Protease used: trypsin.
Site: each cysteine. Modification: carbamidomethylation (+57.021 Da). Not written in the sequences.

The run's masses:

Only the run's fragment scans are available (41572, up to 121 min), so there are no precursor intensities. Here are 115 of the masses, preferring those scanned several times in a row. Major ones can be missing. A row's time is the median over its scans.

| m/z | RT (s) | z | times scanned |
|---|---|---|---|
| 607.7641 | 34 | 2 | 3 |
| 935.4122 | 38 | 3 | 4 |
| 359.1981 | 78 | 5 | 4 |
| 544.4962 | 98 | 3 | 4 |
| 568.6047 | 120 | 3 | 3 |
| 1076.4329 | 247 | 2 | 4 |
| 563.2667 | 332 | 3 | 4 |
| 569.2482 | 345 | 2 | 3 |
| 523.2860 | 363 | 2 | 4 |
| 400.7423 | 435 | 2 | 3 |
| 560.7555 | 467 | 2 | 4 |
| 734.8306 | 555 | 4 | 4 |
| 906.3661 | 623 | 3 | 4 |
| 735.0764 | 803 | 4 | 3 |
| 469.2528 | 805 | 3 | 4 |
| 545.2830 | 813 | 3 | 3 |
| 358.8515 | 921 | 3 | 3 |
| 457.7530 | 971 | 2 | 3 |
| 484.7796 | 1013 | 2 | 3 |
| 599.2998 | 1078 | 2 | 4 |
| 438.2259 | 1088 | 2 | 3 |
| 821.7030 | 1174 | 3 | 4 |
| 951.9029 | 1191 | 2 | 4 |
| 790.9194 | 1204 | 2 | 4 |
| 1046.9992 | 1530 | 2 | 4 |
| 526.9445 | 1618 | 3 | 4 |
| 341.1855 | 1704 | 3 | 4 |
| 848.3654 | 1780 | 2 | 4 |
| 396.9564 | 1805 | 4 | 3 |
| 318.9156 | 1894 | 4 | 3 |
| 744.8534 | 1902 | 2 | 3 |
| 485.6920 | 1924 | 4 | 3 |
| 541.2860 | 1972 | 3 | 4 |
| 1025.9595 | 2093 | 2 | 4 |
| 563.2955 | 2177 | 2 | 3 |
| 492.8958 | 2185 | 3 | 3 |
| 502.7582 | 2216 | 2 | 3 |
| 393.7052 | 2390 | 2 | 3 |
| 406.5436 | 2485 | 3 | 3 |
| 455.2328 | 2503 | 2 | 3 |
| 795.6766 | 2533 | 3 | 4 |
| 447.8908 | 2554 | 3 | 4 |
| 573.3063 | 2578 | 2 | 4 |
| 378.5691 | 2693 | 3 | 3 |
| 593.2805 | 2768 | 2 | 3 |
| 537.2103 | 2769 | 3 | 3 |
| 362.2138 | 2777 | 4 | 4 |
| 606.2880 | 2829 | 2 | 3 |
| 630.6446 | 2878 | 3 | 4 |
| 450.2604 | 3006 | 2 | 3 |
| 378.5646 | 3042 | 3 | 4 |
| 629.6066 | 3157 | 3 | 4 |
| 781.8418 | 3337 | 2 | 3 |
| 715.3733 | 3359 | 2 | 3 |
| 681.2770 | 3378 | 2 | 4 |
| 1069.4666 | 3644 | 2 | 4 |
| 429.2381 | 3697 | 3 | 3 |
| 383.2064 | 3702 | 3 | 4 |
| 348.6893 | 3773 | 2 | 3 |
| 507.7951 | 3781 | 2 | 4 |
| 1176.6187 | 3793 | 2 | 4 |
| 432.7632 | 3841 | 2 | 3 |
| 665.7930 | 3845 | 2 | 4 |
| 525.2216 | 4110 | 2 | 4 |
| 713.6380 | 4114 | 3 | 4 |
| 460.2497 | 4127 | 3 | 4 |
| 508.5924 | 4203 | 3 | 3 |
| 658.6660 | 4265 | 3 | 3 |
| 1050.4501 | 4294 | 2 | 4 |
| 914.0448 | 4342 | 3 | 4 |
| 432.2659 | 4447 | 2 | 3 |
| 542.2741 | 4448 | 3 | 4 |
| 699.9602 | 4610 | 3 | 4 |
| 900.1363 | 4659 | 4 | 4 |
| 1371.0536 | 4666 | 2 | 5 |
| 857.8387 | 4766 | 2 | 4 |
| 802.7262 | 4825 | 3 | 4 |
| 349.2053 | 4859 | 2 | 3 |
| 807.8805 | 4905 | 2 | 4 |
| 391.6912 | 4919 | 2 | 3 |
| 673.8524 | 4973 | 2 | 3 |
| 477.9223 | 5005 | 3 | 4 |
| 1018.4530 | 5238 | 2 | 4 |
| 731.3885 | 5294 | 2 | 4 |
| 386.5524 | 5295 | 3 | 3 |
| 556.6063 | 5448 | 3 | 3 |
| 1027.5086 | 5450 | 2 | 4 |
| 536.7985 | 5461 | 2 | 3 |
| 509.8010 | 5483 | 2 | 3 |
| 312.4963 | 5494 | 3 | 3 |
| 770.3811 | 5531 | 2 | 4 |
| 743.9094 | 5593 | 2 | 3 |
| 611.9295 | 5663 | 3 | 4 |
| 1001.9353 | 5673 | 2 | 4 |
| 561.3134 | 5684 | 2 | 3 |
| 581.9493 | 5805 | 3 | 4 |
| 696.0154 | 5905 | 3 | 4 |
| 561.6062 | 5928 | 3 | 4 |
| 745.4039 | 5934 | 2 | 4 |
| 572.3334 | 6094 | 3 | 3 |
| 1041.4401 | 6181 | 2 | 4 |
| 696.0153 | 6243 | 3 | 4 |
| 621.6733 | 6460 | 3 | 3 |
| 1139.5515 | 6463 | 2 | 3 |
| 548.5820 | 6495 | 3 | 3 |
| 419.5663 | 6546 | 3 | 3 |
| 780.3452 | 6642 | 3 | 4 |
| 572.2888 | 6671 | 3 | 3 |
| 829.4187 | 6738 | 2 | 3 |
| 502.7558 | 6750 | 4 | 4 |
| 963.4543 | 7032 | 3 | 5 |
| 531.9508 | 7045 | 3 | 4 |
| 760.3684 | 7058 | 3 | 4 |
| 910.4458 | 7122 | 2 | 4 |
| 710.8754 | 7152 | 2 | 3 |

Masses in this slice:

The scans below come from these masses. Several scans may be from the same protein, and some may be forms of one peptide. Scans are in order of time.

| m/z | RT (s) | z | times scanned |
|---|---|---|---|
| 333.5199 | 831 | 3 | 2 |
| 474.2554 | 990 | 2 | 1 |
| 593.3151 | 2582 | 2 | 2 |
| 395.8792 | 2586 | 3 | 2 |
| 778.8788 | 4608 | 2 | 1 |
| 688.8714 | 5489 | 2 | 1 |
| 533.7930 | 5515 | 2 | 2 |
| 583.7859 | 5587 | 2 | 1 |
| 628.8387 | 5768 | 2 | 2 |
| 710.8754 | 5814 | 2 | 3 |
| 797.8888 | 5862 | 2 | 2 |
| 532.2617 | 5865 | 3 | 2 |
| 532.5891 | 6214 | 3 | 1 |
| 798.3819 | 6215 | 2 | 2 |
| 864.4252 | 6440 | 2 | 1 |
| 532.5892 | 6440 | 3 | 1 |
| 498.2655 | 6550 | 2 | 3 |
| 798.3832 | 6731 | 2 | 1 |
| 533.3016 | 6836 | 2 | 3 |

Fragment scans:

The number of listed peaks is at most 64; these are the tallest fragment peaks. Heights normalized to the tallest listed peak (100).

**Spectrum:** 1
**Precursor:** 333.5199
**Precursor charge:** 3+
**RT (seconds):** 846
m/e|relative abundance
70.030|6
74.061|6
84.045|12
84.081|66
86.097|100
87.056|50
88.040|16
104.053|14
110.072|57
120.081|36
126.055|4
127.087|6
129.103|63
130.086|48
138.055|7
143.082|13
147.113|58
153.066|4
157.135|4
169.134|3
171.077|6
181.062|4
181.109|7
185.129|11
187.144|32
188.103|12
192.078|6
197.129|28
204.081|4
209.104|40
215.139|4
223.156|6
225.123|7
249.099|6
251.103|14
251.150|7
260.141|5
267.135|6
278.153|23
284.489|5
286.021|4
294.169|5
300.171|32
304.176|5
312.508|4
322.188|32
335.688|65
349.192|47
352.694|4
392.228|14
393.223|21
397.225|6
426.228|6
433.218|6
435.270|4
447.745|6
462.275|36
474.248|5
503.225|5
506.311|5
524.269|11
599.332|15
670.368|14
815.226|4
Interpreted peaks: 147.113 y1; 74.061 y1^2; 278.153 y2; 349.192 y3; 462.275 y4; 599.332 y5; 300.171 y5^2; 670.368 y6; 335.688 y6^2; 392.228 y7^2; 129.103 y1-H2O; 130.086 y1-NH3; 260.141 b5-H2O^2; 352.694 b7-NH3^2; 87.056 a1; 188.103 a2; 157.135 LA-CO internal; 181.109 AH-CO internal; 185.129 LA internal; 187.144 TL-CO internal; 197.129 TL-H2O internal; 209.104 AH internal; 215.139 TL internal; 223.156 HI-CO internal; 251.150 HI internal; 322.188 LAH internal; 393.223 AHIA internal; 435.270 LAHI internal; 84.081 immonium K-NH3; 86.097 immonium L/I; 104.053 immonium M; 110.072 immonium H
Call: NTLAHIAMK
Conf.: 0.99

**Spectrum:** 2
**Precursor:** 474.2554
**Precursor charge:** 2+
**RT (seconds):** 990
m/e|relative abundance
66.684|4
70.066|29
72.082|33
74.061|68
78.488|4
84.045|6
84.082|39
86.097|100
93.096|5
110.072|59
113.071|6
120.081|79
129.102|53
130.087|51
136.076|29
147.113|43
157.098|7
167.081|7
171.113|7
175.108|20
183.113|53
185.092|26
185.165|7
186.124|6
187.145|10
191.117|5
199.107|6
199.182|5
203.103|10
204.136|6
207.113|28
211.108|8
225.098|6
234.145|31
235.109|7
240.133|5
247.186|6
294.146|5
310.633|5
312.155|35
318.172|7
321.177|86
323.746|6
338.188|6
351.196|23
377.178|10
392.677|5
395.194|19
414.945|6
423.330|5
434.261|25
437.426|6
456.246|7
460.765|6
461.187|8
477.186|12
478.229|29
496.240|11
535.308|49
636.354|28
Interpreted peaks: 147.113 y1; 234.145 y2; 321.177 y3; 434.261 y4; 535.308 y5; 636.354 y6; 211.108 b2; 312.155 b3; 129.102 y1-H2O; 130.087 y1-NH3; 294.146 b3-H2O; 395.194 b4-H2O; 496.240 b5-H2O; 84.045 a1; 183.113 a2; 175.108 TT-CO internal; 185.092 TT-H2O internal; 203.103 TT internal; 72.082 immonium V; 74.061 immonium T; 84.082 immonium K-NH3; 86.097 immonium L/I
Call: [Gln->pyro-Glu]-QVTTTISSK
Conf.: 0.99

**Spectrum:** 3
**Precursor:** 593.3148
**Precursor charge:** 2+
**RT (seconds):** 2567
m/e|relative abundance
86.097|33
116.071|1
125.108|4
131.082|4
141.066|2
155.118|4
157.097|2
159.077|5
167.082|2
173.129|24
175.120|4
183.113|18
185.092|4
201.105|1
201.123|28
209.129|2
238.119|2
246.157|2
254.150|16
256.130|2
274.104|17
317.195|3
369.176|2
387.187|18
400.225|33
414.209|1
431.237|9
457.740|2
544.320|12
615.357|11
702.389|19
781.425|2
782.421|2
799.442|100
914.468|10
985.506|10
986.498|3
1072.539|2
Interpreted peaks: 175.120 y1; 246.157 y2; 317.195 y3; 431.237 y4; 544.320 y5; 615.357 y6; 702.389 y7; 799.442 y8; 400.225 y8^2; 914.468 y9; 457.740 y9^2; 985.506 y10; 1072.539 y11; 201.123 b2; 387.187 b4; 414.209 y4-NH3; 781.425 y8-H2O; 782.421 y8-NH3; 183.113 b2-H2O; 254.150 b3-H2O; 369.176 b4-H2O; 173.129 a2; 131.082 SA-CO internal; 141.066 SA-H2O internal; 157.097 PS-CO internal; 159.077 SA internal; 167.082 PS-H2O internal; 185.092 PS internal; 238.119 PSA-H2O internal; 256.130 PSA internal; 274.104 SAD internal; 86.097 immonium L/I
Call: LSADPSAINAAR
Conf.: 0.99

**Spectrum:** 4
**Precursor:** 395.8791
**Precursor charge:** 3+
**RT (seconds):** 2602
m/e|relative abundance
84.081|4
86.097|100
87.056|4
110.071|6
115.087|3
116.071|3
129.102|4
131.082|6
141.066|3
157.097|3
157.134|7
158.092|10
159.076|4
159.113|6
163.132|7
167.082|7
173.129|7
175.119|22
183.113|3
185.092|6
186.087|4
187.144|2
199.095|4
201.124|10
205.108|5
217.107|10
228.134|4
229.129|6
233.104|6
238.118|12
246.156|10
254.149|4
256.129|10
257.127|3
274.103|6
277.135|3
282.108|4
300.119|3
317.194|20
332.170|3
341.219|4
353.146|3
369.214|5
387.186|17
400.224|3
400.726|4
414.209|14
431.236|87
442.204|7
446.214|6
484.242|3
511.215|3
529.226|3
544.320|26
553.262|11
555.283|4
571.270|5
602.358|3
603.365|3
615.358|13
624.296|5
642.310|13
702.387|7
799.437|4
The same neutral mass as scan 3, at another charge. The peaks in common include that scan's y2, y3, y4, y5, y6, y7, y8 and y8^2.
Interpreted peaks: 175.119 y1; 246.156 y2; 317.194 y3; 431.236 y4; 544.320 y5; 615.358 y6; 702.387 y7; 799.437 y8; 400.224 y8^2; 201.124 b2; 387.186 b4; 484.242 b5; 571.270 b6; 642.310 b7; 158.092 y1-NH3; 229.129 y2-NH3; 414.209 y4-NH3; 183.113 b2-H2O; 254.149 b3-H2O; 553.262 b6-H2O; 624.296 b7-H2O; 173.129 a2; 131.082 SA-CO internal; 141.066 SA-H2O internal; 157.097 PS-CO internal; 159.076 SA internal; 167.082 PS-H2O internal; 185.092 PS internal; 186.087 NA internal; 228.134 IN internal; 238.118 PSA-H2O internal; 256.129 PSA internal; 257.127 NAA internal; 274.103 SAD internal; 282.108 DPS-H2O internal; 300.119 DPS internal; 369.214 PSAI internal; 86.097 immonium L/I; 87.056 immonium N
Call: LSADPSAINAAR
Conf.: 0.99

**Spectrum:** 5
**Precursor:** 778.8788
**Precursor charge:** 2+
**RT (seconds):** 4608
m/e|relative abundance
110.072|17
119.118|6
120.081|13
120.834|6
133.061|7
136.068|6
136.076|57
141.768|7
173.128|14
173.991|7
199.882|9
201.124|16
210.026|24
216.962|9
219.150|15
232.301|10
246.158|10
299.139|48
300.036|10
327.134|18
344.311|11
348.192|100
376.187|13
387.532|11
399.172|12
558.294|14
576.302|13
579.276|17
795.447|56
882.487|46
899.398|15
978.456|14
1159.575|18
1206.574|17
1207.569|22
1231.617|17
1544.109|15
Interpreted peaks: 246.158 y2; 795.447 y7; 882.487 y8; 1159.575 y11; 327.134 b2; 299.139 a2; 136.076 immonium Y
Call: YYAGGYSPQPINAR
Conf.: 0.90

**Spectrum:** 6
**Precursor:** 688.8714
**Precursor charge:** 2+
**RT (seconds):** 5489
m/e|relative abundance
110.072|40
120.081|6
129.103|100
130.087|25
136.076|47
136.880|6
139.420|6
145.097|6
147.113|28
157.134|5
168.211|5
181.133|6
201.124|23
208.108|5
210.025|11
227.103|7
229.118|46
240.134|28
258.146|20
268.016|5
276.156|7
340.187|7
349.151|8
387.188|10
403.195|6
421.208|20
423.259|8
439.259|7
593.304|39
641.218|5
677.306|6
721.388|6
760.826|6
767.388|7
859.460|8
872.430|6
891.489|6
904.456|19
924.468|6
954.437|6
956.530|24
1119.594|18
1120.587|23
Interpreted peaks: 147.113 y1; 276.156 y2; 956.530 y8; 1119.594 y9; 258.146 b2; 421.208 b3; 859.460 b7; 129.103 y1-H2O; 130.087 y1-NH3; 387.188 y3-H2O; 240.134 b2-H2O; 403.195 b3-H2O; 340.187 PEI internal; 439.259 PEIV internal; 136.076 immonium Y
Call: KEYPEIVLEEK
Conf.: 0.99

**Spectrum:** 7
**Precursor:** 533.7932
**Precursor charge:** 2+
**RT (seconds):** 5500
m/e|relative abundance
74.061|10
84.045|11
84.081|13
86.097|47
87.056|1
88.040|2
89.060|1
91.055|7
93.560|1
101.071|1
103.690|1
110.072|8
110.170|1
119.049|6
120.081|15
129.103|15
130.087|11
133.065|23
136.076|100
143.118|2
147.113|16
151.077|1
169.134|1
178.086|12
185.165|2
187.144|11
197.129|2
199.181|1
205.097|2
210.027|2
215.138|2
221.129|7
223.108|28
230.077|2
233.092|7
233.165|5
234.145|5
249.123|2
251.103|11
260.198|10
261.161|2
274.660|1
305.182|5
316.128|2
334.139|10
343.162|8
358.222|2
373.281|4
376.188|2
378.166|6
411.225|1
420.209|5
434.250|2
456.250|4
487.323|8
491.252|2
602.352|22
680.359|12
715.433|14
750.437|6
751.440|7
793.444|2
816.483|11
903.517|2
Interpreted peaks: 147.113 y1; 260.198 y2; 373.281 y3; 487.323 y4; 602.352 y5; 715.433 y6; 358.222 y6^2; 816.483 y7; 903.517 y8; 251.103 b2; 129.103 y1-H2O; 130.087 y1-NH3; 233.092 b2-H2O; 334.139 b3-H2O; 223.108 a2; 187.144 TL-CO internal; 197.129 TL-H2O internal; 215.138 TL internal; 230.077 N[Deamidated]N internal; 343.162 LN[Deamidated]N internal; 74.061 immonium T; 84.081 immonium K-NH3; 86.097 immonium L/I; 87.056 immonium N; 136.076 immonium Y
Call: YSTLN[Deamidated]NLIK
Conf.: 0.95

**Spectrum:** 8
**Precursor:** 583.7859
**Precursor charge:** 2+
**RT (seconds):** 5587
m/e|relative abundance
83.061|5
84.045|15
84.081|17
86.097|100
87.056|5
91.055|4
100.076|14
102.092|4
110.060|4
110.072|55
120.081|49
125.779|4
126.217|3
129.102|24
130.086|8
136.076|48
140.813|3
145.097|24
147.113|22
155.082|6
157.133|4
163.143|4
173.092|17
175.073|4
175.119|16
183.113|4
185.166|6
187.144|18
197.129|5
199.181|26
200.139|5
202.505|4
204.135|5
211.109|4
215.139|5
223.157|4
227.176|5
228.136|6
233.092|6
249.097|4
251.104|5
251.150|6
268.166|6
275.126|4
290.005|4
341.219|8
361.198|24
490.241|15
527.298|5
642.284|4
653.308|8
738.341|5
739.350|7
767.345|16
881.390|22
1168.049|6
Interpreted peaks: 175.119 y1; 361.198 y2; 490.241 y3; 653.308 y4; 767.345 y5; 881.390 y6; 173.092 b2; 155.082 b2-H2O; 268.166 b3-H2O; 145.097 a2; 187.144 TL-CO internal; 197.129 TL-H2O internal; 200.139 LN-CO internal; 215.139 TL internal; 228.136 LN internal; 84.045 immonium E-H2O; 86.097 immonium L/I; 87.056 immonium N; 136.076 immonium Y
Call: ATLNNYEWR
Conf.: 0.99

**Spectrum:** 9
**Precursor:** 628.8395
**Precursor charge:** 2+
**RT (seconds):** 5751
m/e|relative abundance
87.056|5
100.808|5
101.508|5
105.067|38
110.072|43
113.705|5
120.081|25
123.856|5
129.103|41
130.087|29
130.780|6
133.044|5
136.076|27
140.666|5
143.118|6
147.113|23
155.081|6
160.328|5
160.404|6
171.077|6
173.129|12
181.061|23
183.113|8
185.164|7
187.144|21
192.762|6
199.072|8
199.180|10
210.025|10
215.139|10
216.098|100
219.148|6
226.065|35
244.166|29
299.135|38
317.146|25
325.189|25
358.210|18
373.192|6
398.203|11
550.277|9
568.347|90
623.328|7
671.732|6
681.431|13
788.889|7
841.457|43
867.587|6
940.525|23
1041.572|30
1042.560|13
Interpreted peaks: 147.113 y1; 244.166 y2; 358.210 y3; 568.347 y5; 681.431 y6; 841.457 y7; 940.525 y8; 1041.572 y9; 216.098 b2; 317.146 b3; 129.103 y1-H2O; 130.087 y1-NH3; 199.072 b2-NH3; 299.135 b3-H2O; 398.203 b4-H2O; 325.189 PLN internal; 373.192 VCL internal; 87.056 immonium N; 133.044 immonium C(cam)
Call: SQTVCLPLNPK
Conf.: 0.99

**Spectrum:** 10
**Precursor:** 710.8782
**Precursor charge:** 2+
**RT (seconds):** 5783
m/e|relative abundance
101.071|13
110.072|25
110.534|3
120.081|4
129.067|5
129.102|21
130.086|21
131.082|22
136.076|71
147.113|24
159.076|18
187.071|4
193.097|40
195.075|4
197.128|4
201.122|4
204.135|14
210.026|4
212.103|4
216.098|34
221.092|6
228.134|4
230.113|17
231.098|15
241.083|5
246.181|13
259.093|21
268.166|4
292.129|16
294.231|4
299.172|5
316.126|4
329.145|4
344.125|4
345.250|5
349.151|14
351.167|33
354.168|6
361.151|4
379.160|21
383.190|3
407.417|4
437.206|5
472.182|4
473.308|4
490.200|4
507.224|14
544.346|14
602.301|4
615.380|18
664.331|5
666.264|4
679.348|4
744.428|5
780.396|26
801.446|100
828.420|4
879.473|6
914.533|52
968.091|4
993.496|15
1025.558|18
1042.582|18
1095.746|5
Interpreted peaks: 147.113 y1; 246.181 y2; 345.250 y3; 473.308 y4; 544.346 y5; 615.380 y6; 744.428 y7; 801.446 y8; 914.533 y9; 1042.582 y10; 159.076 b2; 216.098 b3; 379.160 b4; 507.224 b5; 129.102 y1-H2O; 130.086 y1-NH3; 1025.558 y10-NH3; 361.151 b4-H2O; 490.200 b5-NH3; 602.301 b6-H2O; 131.082 a2; 351.167 a4; 129.067 AG internal; 187.071 GE internal; 193.097 GY-CO internal; 221.092 GY internal; 228.134 QV internal; 292.129 YQ internal; 299.172 QIG internal; 329.145 GEAA internal; 349.151 GYQ internal; 101.071 immonium Q; 136.076 immonium Y
Call: SAGYQIGEAAQVVK
Conf.: 0.99

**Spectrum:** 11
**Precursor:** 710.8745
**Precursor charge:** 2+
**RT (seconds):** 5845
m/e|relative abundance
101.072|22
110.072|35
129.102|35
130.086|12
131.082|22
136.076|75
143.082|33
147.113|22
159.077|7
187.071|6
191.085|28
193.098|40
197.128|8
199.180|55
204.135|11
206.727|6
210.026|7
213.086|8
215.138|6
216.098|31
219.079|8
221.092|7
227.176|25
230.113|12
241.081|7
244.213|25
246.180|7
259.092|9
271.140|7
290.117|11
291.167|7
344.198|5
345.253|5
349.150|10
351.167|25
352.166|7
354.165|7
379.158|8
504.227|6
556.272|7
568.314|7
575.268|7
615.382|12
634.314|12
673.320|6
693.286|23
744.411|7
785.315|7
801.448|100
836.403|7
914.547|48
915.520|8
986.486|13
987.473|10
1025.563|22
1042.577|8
Same precursor as scan 10. Shared peaks include that scan's y1, y2, y3, y6, y7, y8, y9 and y10.
Interpreted peaks: 147.113 y1; 246.180 y2; 345.253 y3; 615.382 y6; 744.411 y7; 801.448 y8; 914.547 y9; 1042.577 y10; 159.077 b2; 216.098 b3; 379.158 b4; 129.102 y1-H2O; 130.086 y1-NH3; 1025.563 y10-NH3; 131.082 a2; 351.167 a4; 271.140 AAQ internal; 349.150 GYQ internal; 101.072 immonium Q; 136.076 immonium Y
Call: SAGYQIGEAAQVVK
Conf.: 0.99

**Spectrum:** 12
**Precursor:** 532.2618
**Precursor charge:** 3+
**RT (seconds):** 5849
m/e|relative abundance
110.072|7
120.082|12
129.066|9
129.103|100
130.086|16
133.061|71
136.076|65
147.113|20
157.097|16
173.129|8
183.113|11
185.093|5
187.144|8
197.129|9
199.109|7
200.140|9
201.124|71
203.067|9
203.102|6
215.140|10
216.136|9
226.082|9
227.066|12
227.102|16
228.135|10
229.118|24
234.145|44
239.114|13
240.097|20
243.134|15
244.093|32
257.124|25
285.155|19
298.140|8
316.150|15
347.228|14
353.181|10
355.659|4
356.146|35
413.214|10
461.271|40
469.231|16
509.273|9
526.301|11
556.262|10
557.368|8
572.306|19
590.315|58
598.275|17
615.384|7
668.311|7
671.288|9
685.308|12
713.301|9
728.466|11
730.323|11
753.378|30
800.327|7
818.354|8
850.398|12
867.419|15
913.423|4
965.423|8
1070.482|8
Interpreted peaks: 147.113 y1; 234.145 y2; 347.228 y3; 461.271 y4; 590.315 y5; 753.378 y6; 867.419 y7; 157.097 b2; 285.155 b3; 413.214 b4; 526.301 b5; 130.086 y1-NH3; 216.136 y2-H2O; 572.306 y5-H2O; 850.398 y7-NH3; 965.423 y8-NH3; 509.273 b5-NH3; 129.103 a2; 173.129 LS-CO internal; 183.113 LS-H2O internal; 200.140 VQ-CO internal; 201.124 LS internal; 203.067 SD internal; 226.082 EN-H2O internal; 228.135 VQ internal; 244.093 EN internal; 257.124 QQ internal; 298.140 LSD-H2O internal; 316.150 LSD internal; 136.076 immonium Y
Call: GVQQLSDNYENLSK
Conf.: 0.99

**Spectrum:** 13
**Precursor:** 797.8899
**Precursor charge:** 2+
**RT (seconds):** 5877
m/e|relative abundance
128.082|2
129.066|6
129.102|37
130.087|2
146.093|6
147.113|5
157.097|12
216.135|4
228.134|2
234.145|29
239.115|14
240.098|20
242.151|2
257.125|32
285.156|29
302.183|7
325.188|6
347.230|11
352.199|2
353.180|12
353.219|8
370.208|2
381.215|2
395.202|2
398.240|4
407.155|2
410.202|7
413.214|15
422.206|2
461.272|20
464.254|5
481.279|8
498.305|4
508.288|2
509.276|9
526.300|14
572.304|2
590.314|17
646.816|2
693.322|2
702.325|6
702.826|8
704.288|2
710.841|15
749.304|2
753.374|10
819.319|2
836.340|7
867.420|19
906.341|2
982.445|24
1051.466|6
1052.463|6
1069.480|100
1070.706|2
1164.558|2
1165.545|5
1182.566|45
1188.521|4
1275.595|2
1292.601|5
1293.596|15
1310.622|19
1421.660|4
Same neutral mass as scan 12, in a different charge state and at about the same time. Recurring here: scan 12's b5, y1, y2, y3, y4, y5, y6 and y7.
Interpreted peaks: 147.113 y1; 234.145 y2; 347.230 y3; 461.272 y4; 590.314 y5; 753.374 y6; 867.420 y7; 982.445 y8; 1069.480 y9; 1182.566 y10; 1310.622 y11; 157.097 b2; 285.156 b3; 413.214 b4; 526.300 b5; 130.087 y1-NH3; 216.135 y2-H2O; 572.304 y5-H2O; 1051.466 y9-H2O; 1052.463 y9-NH3; 1164.558 y10-H2O; 1165.545 y10-NH3; 1292.601 y11-H2O; 1293.596 y11-NH3; 646.816 y11-H2O^2; 1421.660 y12-NH3; 710.841 y12-H2O^2; 395.202 b4-H2O; 508.288 b5-H2O; 509.276 b5-NH3; 129.102 a2; 498.305 a5; 228.134 VQ internal; 242.151 QL internal; 257.125 QQ internal; 370.208 QQL internal; 407.155 NYE internal
Call: GVQQLSDNYENLSK
Conf.: 0.99

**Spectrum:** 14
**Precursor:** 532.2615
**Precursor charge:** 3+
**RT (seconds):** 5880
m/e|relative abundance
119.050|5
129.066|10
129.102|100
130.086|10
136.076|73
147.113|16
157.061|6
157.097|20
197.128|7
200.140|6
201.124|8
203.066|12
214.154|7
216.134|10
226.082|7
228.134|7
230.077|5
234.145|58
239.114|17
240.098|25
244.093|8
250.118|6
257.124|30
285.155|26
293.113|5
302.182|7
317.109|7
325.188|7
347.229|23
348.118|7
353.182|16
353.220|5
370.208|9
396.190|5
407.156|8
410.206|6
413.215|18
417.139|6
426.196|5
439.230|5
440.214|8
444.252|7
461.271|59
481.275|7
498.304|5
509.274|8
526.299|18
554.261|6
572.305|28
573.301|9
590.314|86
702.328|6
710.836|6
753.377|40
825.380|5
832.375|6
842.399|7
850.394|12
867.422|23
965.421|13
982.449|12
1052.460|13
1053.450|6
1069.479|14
The same precursor as scan 12. The peaks in common include scan 12's b5, y1, y2, y3, y4, y5, y6 and y7.
Interpreted peaks: 147.113 y1; 234.145 y2; 347.229 y3; 461.271 y4; 590.314 y5; 753.377 y6; 867.422 y7; 982.449 y8; 1069.479 y9; 157.097 b2; 285.155 b3; 413.215 b4; 526.299 b5; 842.399 b8; 130.086 y1-NH3; 216.134 y2-H2O; 572.305 y5-H2O; 850.394 y7-NH3; 965.421 y8-NH3; 1052.460 y9-NH3; 710.836 y12-H2O^2; 396.190 b4-NH3; 509.274 b5-NH3; 825.380 b8-NH3; 129.102 a2; 498.304 a5; 200.140 VQ-CO internal; 201.124 LS internal; 203.066 SD internal; 226.082 EN-H2O internal; 228.134 VQ internal; 230.077 DN internal; 244.093 EN internal; 257.124 QQ internal; 293.113 YE internal; 317.109 SDN internal; 370.208 QQL internal; 407.156 NYE internal; 136.076 immonium Y
Call: GVQQLSDNYENLSK
Conf.: 0.99

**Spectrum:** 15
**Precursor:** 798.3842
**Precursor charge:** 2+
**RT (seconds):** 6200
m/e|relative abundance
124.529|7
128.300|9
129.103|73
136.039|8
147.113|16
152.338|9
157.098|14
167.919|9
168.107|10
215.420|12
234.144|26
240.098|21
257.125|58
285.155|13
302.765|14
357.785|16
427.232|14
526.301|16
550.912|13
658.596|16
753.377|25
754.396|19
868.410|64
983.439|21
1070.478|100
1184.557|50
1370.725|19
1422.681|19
Against scan 13, this peptide measures about 0.99 Da heavier. Shared peaks include that scan's b2, b3, b5, y1, y2 and y6. Moved by the same mass: that scan's y7 to 868.410, y8 to 983.439, y9 to 1070.478.
Interpreted peaks: 147.113 y1; 234.144 y2; 753.377 y6; 868.410 y7; 983.439 y8; 1070.478 y9; 157.098 b2; 285.155 b3; 526.301 b5; 129.103 a2; 257.125 QQ internal
Call: GVQQLSDN[Deamidated]YENLSK
Conf.: 0.95
Other possibilities: GVQQLSDNYEN[Deamidated]LSK (0.05)

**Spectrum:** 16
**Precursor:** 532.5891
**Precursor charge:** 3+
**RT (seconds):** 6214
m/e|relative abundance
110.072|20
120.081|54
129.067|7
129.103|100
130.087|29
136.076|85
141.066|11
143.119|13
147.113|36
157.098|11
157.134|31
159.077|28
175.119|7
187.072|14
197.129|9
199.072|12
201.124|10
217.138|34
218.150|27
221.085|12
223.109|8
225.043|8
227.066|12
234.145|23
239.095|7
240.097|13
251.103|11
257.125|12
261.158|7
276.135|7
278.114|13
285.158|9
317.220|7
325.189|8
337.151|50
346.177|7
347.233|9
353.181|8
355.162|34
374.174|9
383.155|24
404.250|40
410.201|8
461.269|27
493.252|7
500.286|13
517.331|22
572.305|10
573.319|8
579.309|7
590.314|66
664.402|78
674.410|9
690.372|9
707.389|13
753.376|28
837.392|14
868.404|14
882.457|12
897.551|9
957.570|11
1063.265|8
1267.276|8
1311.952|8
Interpreted peaks: 147.113 y1; 234.145 y2; 347.233 y3; 461.269 y4; 590.314 y5; 753.376 y6; 157.098 b2; 285.158 b3; 130.087 y1-NH3; 572.305 y5-H2O; 129.103 a2; 136.076 immonium Y
Call: GVQELSDNYENLSK
Conf.: 0.98

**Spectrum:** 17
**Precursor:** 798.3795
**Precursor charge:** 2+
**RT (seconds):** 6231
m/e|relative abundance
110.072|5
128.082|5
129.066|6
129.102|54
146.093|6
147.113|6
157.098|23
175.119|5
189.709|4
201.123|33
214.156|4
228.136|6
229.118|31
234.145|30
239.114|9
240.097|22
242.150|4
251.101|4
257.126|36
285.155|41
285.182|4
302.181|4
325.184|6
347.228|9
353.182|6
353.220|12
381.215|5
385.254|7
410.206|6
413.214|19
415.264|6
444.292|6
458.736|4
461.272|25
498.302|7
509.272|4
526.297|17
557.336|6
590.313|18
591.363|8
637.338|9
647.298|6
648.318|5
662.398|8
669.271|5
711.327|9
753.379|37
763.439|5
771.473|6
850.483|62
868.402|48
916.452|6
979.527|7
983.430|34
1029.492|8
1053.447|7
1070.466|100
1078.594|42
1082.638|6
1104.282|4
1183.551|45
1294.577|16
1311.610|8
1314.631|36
The same neutral mass as scan 16, in a different charge state and at about the same time. Shared peaks include scan 16's b2, b3, y1, y2, y3, y4, y5 and y6.
Interpreted peaks: 147.113 y1; 234.145 y2; 347.228 y3; 461.272 y4; 590.313 y5; 753.379 y6; 1311.610 y11; 157.098 b2; 285.155 b3; 1294.577 y11-NH3; 647.298 y11-H2O^2; 509.272 b5-H2O; 711.327 b7-H2O; 129.102 a2
Call: GVQELSDNYENLSK
Conf.: 0.98

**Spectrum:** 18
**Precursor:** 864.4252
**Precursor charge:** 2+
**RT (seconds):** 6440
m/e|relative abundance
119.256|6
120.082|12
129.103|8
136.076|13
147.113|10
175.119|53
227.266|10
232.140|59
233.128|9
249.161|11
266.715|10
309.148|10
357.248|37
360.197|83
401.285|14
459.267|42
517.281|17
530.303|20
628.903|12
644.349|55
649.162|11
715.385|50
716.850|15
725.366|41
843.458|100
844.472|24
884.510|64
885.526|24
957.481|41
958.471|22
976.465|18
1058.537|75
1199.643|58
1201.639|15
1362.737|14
Interpreted peaks: 175.119 y1; 232.140 y2; 360.197 y3; 459.267 y4; 530.303 y5; 644.349 y6; 715.385 y7; 843.458 y8; 957.481 y9
Call: VNSAGIDNNQANAVQGR
Conf.: 0.99

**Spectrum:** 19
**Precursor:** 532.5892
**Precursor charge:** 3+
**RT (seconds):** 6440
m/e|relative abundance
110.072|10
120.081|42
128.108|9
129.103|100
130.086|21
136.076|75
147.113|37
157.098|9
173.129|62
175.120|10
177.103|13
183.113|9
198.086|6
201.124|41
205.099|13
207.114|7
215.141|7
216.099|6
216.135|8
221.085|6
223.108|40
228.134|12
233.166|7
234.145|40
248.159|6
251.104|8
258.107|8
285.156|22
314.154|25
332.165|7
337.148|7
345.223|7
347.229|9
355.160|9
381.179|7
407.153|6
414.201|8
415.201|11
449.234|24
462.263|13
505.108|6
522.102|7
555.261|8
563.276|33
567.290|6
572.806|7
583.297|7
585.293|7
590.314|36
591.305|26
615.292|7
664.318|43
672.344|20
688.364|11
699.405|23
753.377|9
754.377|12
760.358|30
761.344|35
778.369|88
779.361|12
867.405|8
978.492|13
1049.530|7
The same precursor as scan 16, but 4 min later. The peaks in common include that scan's b2, b3, y1, y2, y3, y5 and y6.
Interpreted peaks: 147.113 y1; 234.145 y2; 347.229 y3; 590.314 y5; 753.377 y6; 157.098 b2; 285.156 b3; 414.201 b4; 130.086 y1-NH3; 216.135 y2-H2O; 129.103 a2; 407.153 NYE internal; 136.076 immonium Y
Call: GVQELSDNYENLSK
Conf.: 0.98

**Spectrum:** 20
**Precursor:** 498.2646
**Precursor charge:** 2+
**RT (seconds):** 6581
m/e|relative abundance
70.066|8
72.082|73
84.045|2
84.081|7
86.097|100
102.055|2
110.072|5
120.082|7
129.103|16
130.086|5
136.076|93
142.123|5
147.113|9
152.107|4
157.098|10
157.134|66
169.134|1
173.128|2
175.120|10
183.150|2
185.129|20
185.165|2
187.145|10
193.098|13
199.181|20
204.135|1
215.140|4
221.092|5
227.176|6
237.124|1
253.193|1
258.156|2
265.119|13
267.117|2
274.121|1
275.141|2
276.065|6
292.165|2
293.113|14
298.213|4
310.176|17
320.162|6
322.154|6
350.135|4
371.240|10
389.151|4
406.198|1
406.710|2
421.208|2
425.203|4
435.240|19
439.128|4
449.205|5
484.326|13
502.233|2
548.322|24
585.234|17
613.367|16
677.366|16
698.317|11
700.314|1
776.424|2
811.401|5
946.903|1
Interpreted peaks: 147.113 y1; 310.176 y2; 425.203 y3; 585.234 y4; 698.317 y5; 811.401 y6; 185.129 b2; 298.213 b3; 129.103 y1-H2O; 130.086 y1-NH3; 292.165 y2-H2O; 157.134 a2; 199.181 LL-CO internal; 227.176 LL internal; 274.121 IC internal; 276.065 CD internal; 389.151 ICD internal; 439.128 CDY internal; 502.233 LICD internal; 84.081 immonium K-NH3; 86.097 immonium L/I; 136.076 immonium Y
Call: ALLICDYK
Conf.: 0.99

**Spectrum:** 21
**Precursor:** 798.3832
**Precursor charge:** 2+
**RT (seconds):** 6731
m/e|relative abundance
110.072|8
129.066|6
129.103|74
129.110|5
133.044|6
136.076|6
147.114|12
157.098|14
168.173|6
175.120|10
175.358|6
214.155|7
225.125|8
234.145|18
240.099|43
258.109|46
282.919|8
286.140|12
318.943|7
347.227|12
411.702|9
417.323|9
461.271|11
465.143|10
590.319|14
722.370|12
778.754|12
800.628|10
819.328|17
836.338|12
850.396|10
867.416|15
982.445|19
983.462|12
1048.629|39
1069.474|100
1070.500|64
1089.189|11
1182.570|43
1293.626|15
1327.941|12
Same neutral mass as scan 19, in a different charge state, but 5 min later. Shared peaks include that scan's b2, y1, y2, y3 and y5.
Interpreted peaks: 147.114 y1; 234.145 y2; 347.227 y3; 461.271 y4; 590.319 y5; 867.416 y7; 982.445 y8; 1069.474 y9; 1182.570 y10; 157.098 b2; 850.396 y7-NH3; 129.103 a2; 240.099 QE-H2O internal; 258.109 QE internal; 136.076 immonium Y
Call: GVQELSDNYENLSK
Conf.: 0.90
Other possibilities: GIQDLSDNYENLSK (0.05)

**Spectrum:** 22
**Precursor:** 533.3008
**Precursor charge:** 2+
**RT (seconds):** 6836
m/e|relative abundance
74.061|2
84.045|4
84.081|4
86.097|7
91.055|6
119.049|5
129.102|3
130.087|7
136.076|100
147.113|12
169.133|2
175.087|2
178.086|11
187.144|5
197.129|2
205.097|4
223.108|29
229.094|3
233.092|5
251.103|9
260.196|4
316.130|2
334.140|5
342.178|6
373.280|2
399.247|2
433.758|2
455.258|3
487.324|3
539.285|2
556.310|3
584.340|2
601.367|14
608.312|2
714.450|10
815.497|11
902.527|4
Compared with scan 7, the neutral mass is about 0.98 Da lighter. Recurring here: scan 7's b2, y1, y2, y3 and y4. Moved by the same mass: scan 7's y5 to 601.367, y6 to 714.450, y7 to 815.497, y8 to 902.527.
Interpreted peaks: 147.113 y1; 260.196 y2; 373.280 y3; 487.324 y4; 601.367 y5; 714.450 y6; 815.497 y7; 902.527 y8; 251.103 b2; 129.102 y1-H2O; 130.087 y1-NH3; 584.340 y5-NH3; 399.247 y7-H2O^2; 233.092 b2-H2O; 334.140 b3-H2O; 223.108 a2; 229.094 NN internal; 342.178 LNN internal; 455.258 LNNL internal; 74.061 immonium T; 84.081 immonium K-NH3; 86.097 immonium L/I; 136.076 immonium Y
Call: YSTLNNLIK
Conf.: 0.99

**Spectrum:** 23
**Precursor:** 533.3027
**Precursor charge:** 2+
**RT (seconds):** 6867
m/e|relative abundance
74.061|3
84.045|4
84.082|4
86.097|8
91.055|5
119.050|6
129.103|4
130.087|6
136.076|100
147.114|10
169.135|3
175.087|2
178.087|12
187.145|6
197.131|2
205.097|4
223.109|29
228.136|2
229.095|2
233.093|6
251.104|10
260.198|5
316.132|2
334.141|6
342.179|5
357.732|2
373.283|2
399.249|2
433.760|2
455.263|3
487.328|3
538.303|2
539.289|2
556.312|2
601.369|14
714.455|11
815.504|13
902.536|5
The same precursor as scan 22. The peaks in common include that scan's y1, y2, y3, y4, y5, y6, y7 and y8.
Interpreted peaks: 147.114 y1; 260.198 y2; 373.283 y3; 487.328 y4; 601.369 y5; 714.455 y6; 357.732 y6^2; 815.504 y7; 902.536 y8; 251.104 b2; 129.103 y1-H2O; 130.087 y1-NH3; 399.249 y7-H2O^2; 233.093 b2-H2O; 334.141 b3-H2O; 223.109 a2; 228.136 LN internal; 229.095 NN internal; 342.179 LNN internal; 455.263 LNNL internal; 74.061 immonium T; 84.082 immonium K-NH3; 86.097 immonium L/I; 136.076 immonium Y
Call: YSTLNNLIK
Conf.: 0.99

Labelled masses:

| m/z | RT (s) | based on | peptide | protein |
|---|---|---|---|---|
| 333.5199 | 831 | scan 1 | NTLAHIAMK | rplJ |
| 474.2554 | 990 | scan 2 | [Gln->pyro-Glu]-QVTTTISSK | a variant or close relative of babB |
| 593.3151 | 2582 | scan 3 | LSADPSAINAAR | babB |
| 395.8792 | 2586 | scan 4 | LSADPSAINAAR | babB |
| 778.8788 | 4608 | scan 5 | YYAGGYSPQPINAR | TonB-dependent receptor family protein (A0A7K1P211) |
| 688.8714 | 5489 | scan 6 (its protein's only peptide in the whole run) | KEYPEIVLEEK | Cobalt-zinc-cadmium resistance protein (A0A377RRZ7) (rests on one peptide) |
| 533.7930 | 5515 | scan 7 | YSTLN[Deamidated]NLIK | babB |
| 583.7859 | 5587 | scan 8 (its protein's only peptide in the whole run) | ATLNNYEWR | GTP-binding protein (A0AB37V0E2) (rests on one peptide) |
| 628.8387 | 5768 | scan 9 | SQTVCLPLNPK | TonB-dependent receptor family protein (A0A7K1P211) |
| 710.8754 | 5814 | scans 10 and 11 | SAGYQIGEAAQVVK | a variant or close relative of babB |
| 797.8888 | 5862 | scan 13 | GVQQLSDNYENLSK | babB |
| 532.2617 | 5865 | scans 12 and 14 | GVQQLSDNYENLSK | babB |
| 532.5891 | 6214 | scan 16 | GVQELSDNYENLSK | babB (or a close relative) |
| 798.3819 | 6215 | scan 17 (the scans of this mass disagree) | GVQELSDNYENLSK | babB (or a close relative) |
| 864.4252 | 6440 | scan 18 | VNSAGIDNNQANAVQGR | Outer membrane protein (A0AAE5U887) |
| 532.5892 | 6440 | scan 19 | GVQELSDNYENLSK | babB (or a close relative) |
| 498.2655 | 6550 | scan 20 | ALLICDYK | rplJ |
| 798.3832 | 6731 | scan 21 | GVQELSDNYENLSK | babB (or a close relative) |
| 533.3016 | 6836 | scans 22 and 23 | YSTLNNLIK | babB |

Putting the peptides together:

- Scans 1 and 20: 2 peptides of Large ribosomal subunit protein uL10 (rplJ, P56036). These scans cover residues 26-33 and 59-67 of its 164 residues.
- Scans 2, 3, 4, 7, 10, 11, 12, 13, 14, 15, 16, 17, 19, 21, 22 and 23: 6 peptides of Adhesin-binding fucosylated histo-blood group antigen (babB, Q7WV77) or of its close relatives.
- Scans 5 and 9: 2 peptides of TonB-dependent receptor family protein (F7218_07865, A0A7K1P211). These scans cover residues 569-582 and 678-688 of its 767 residues.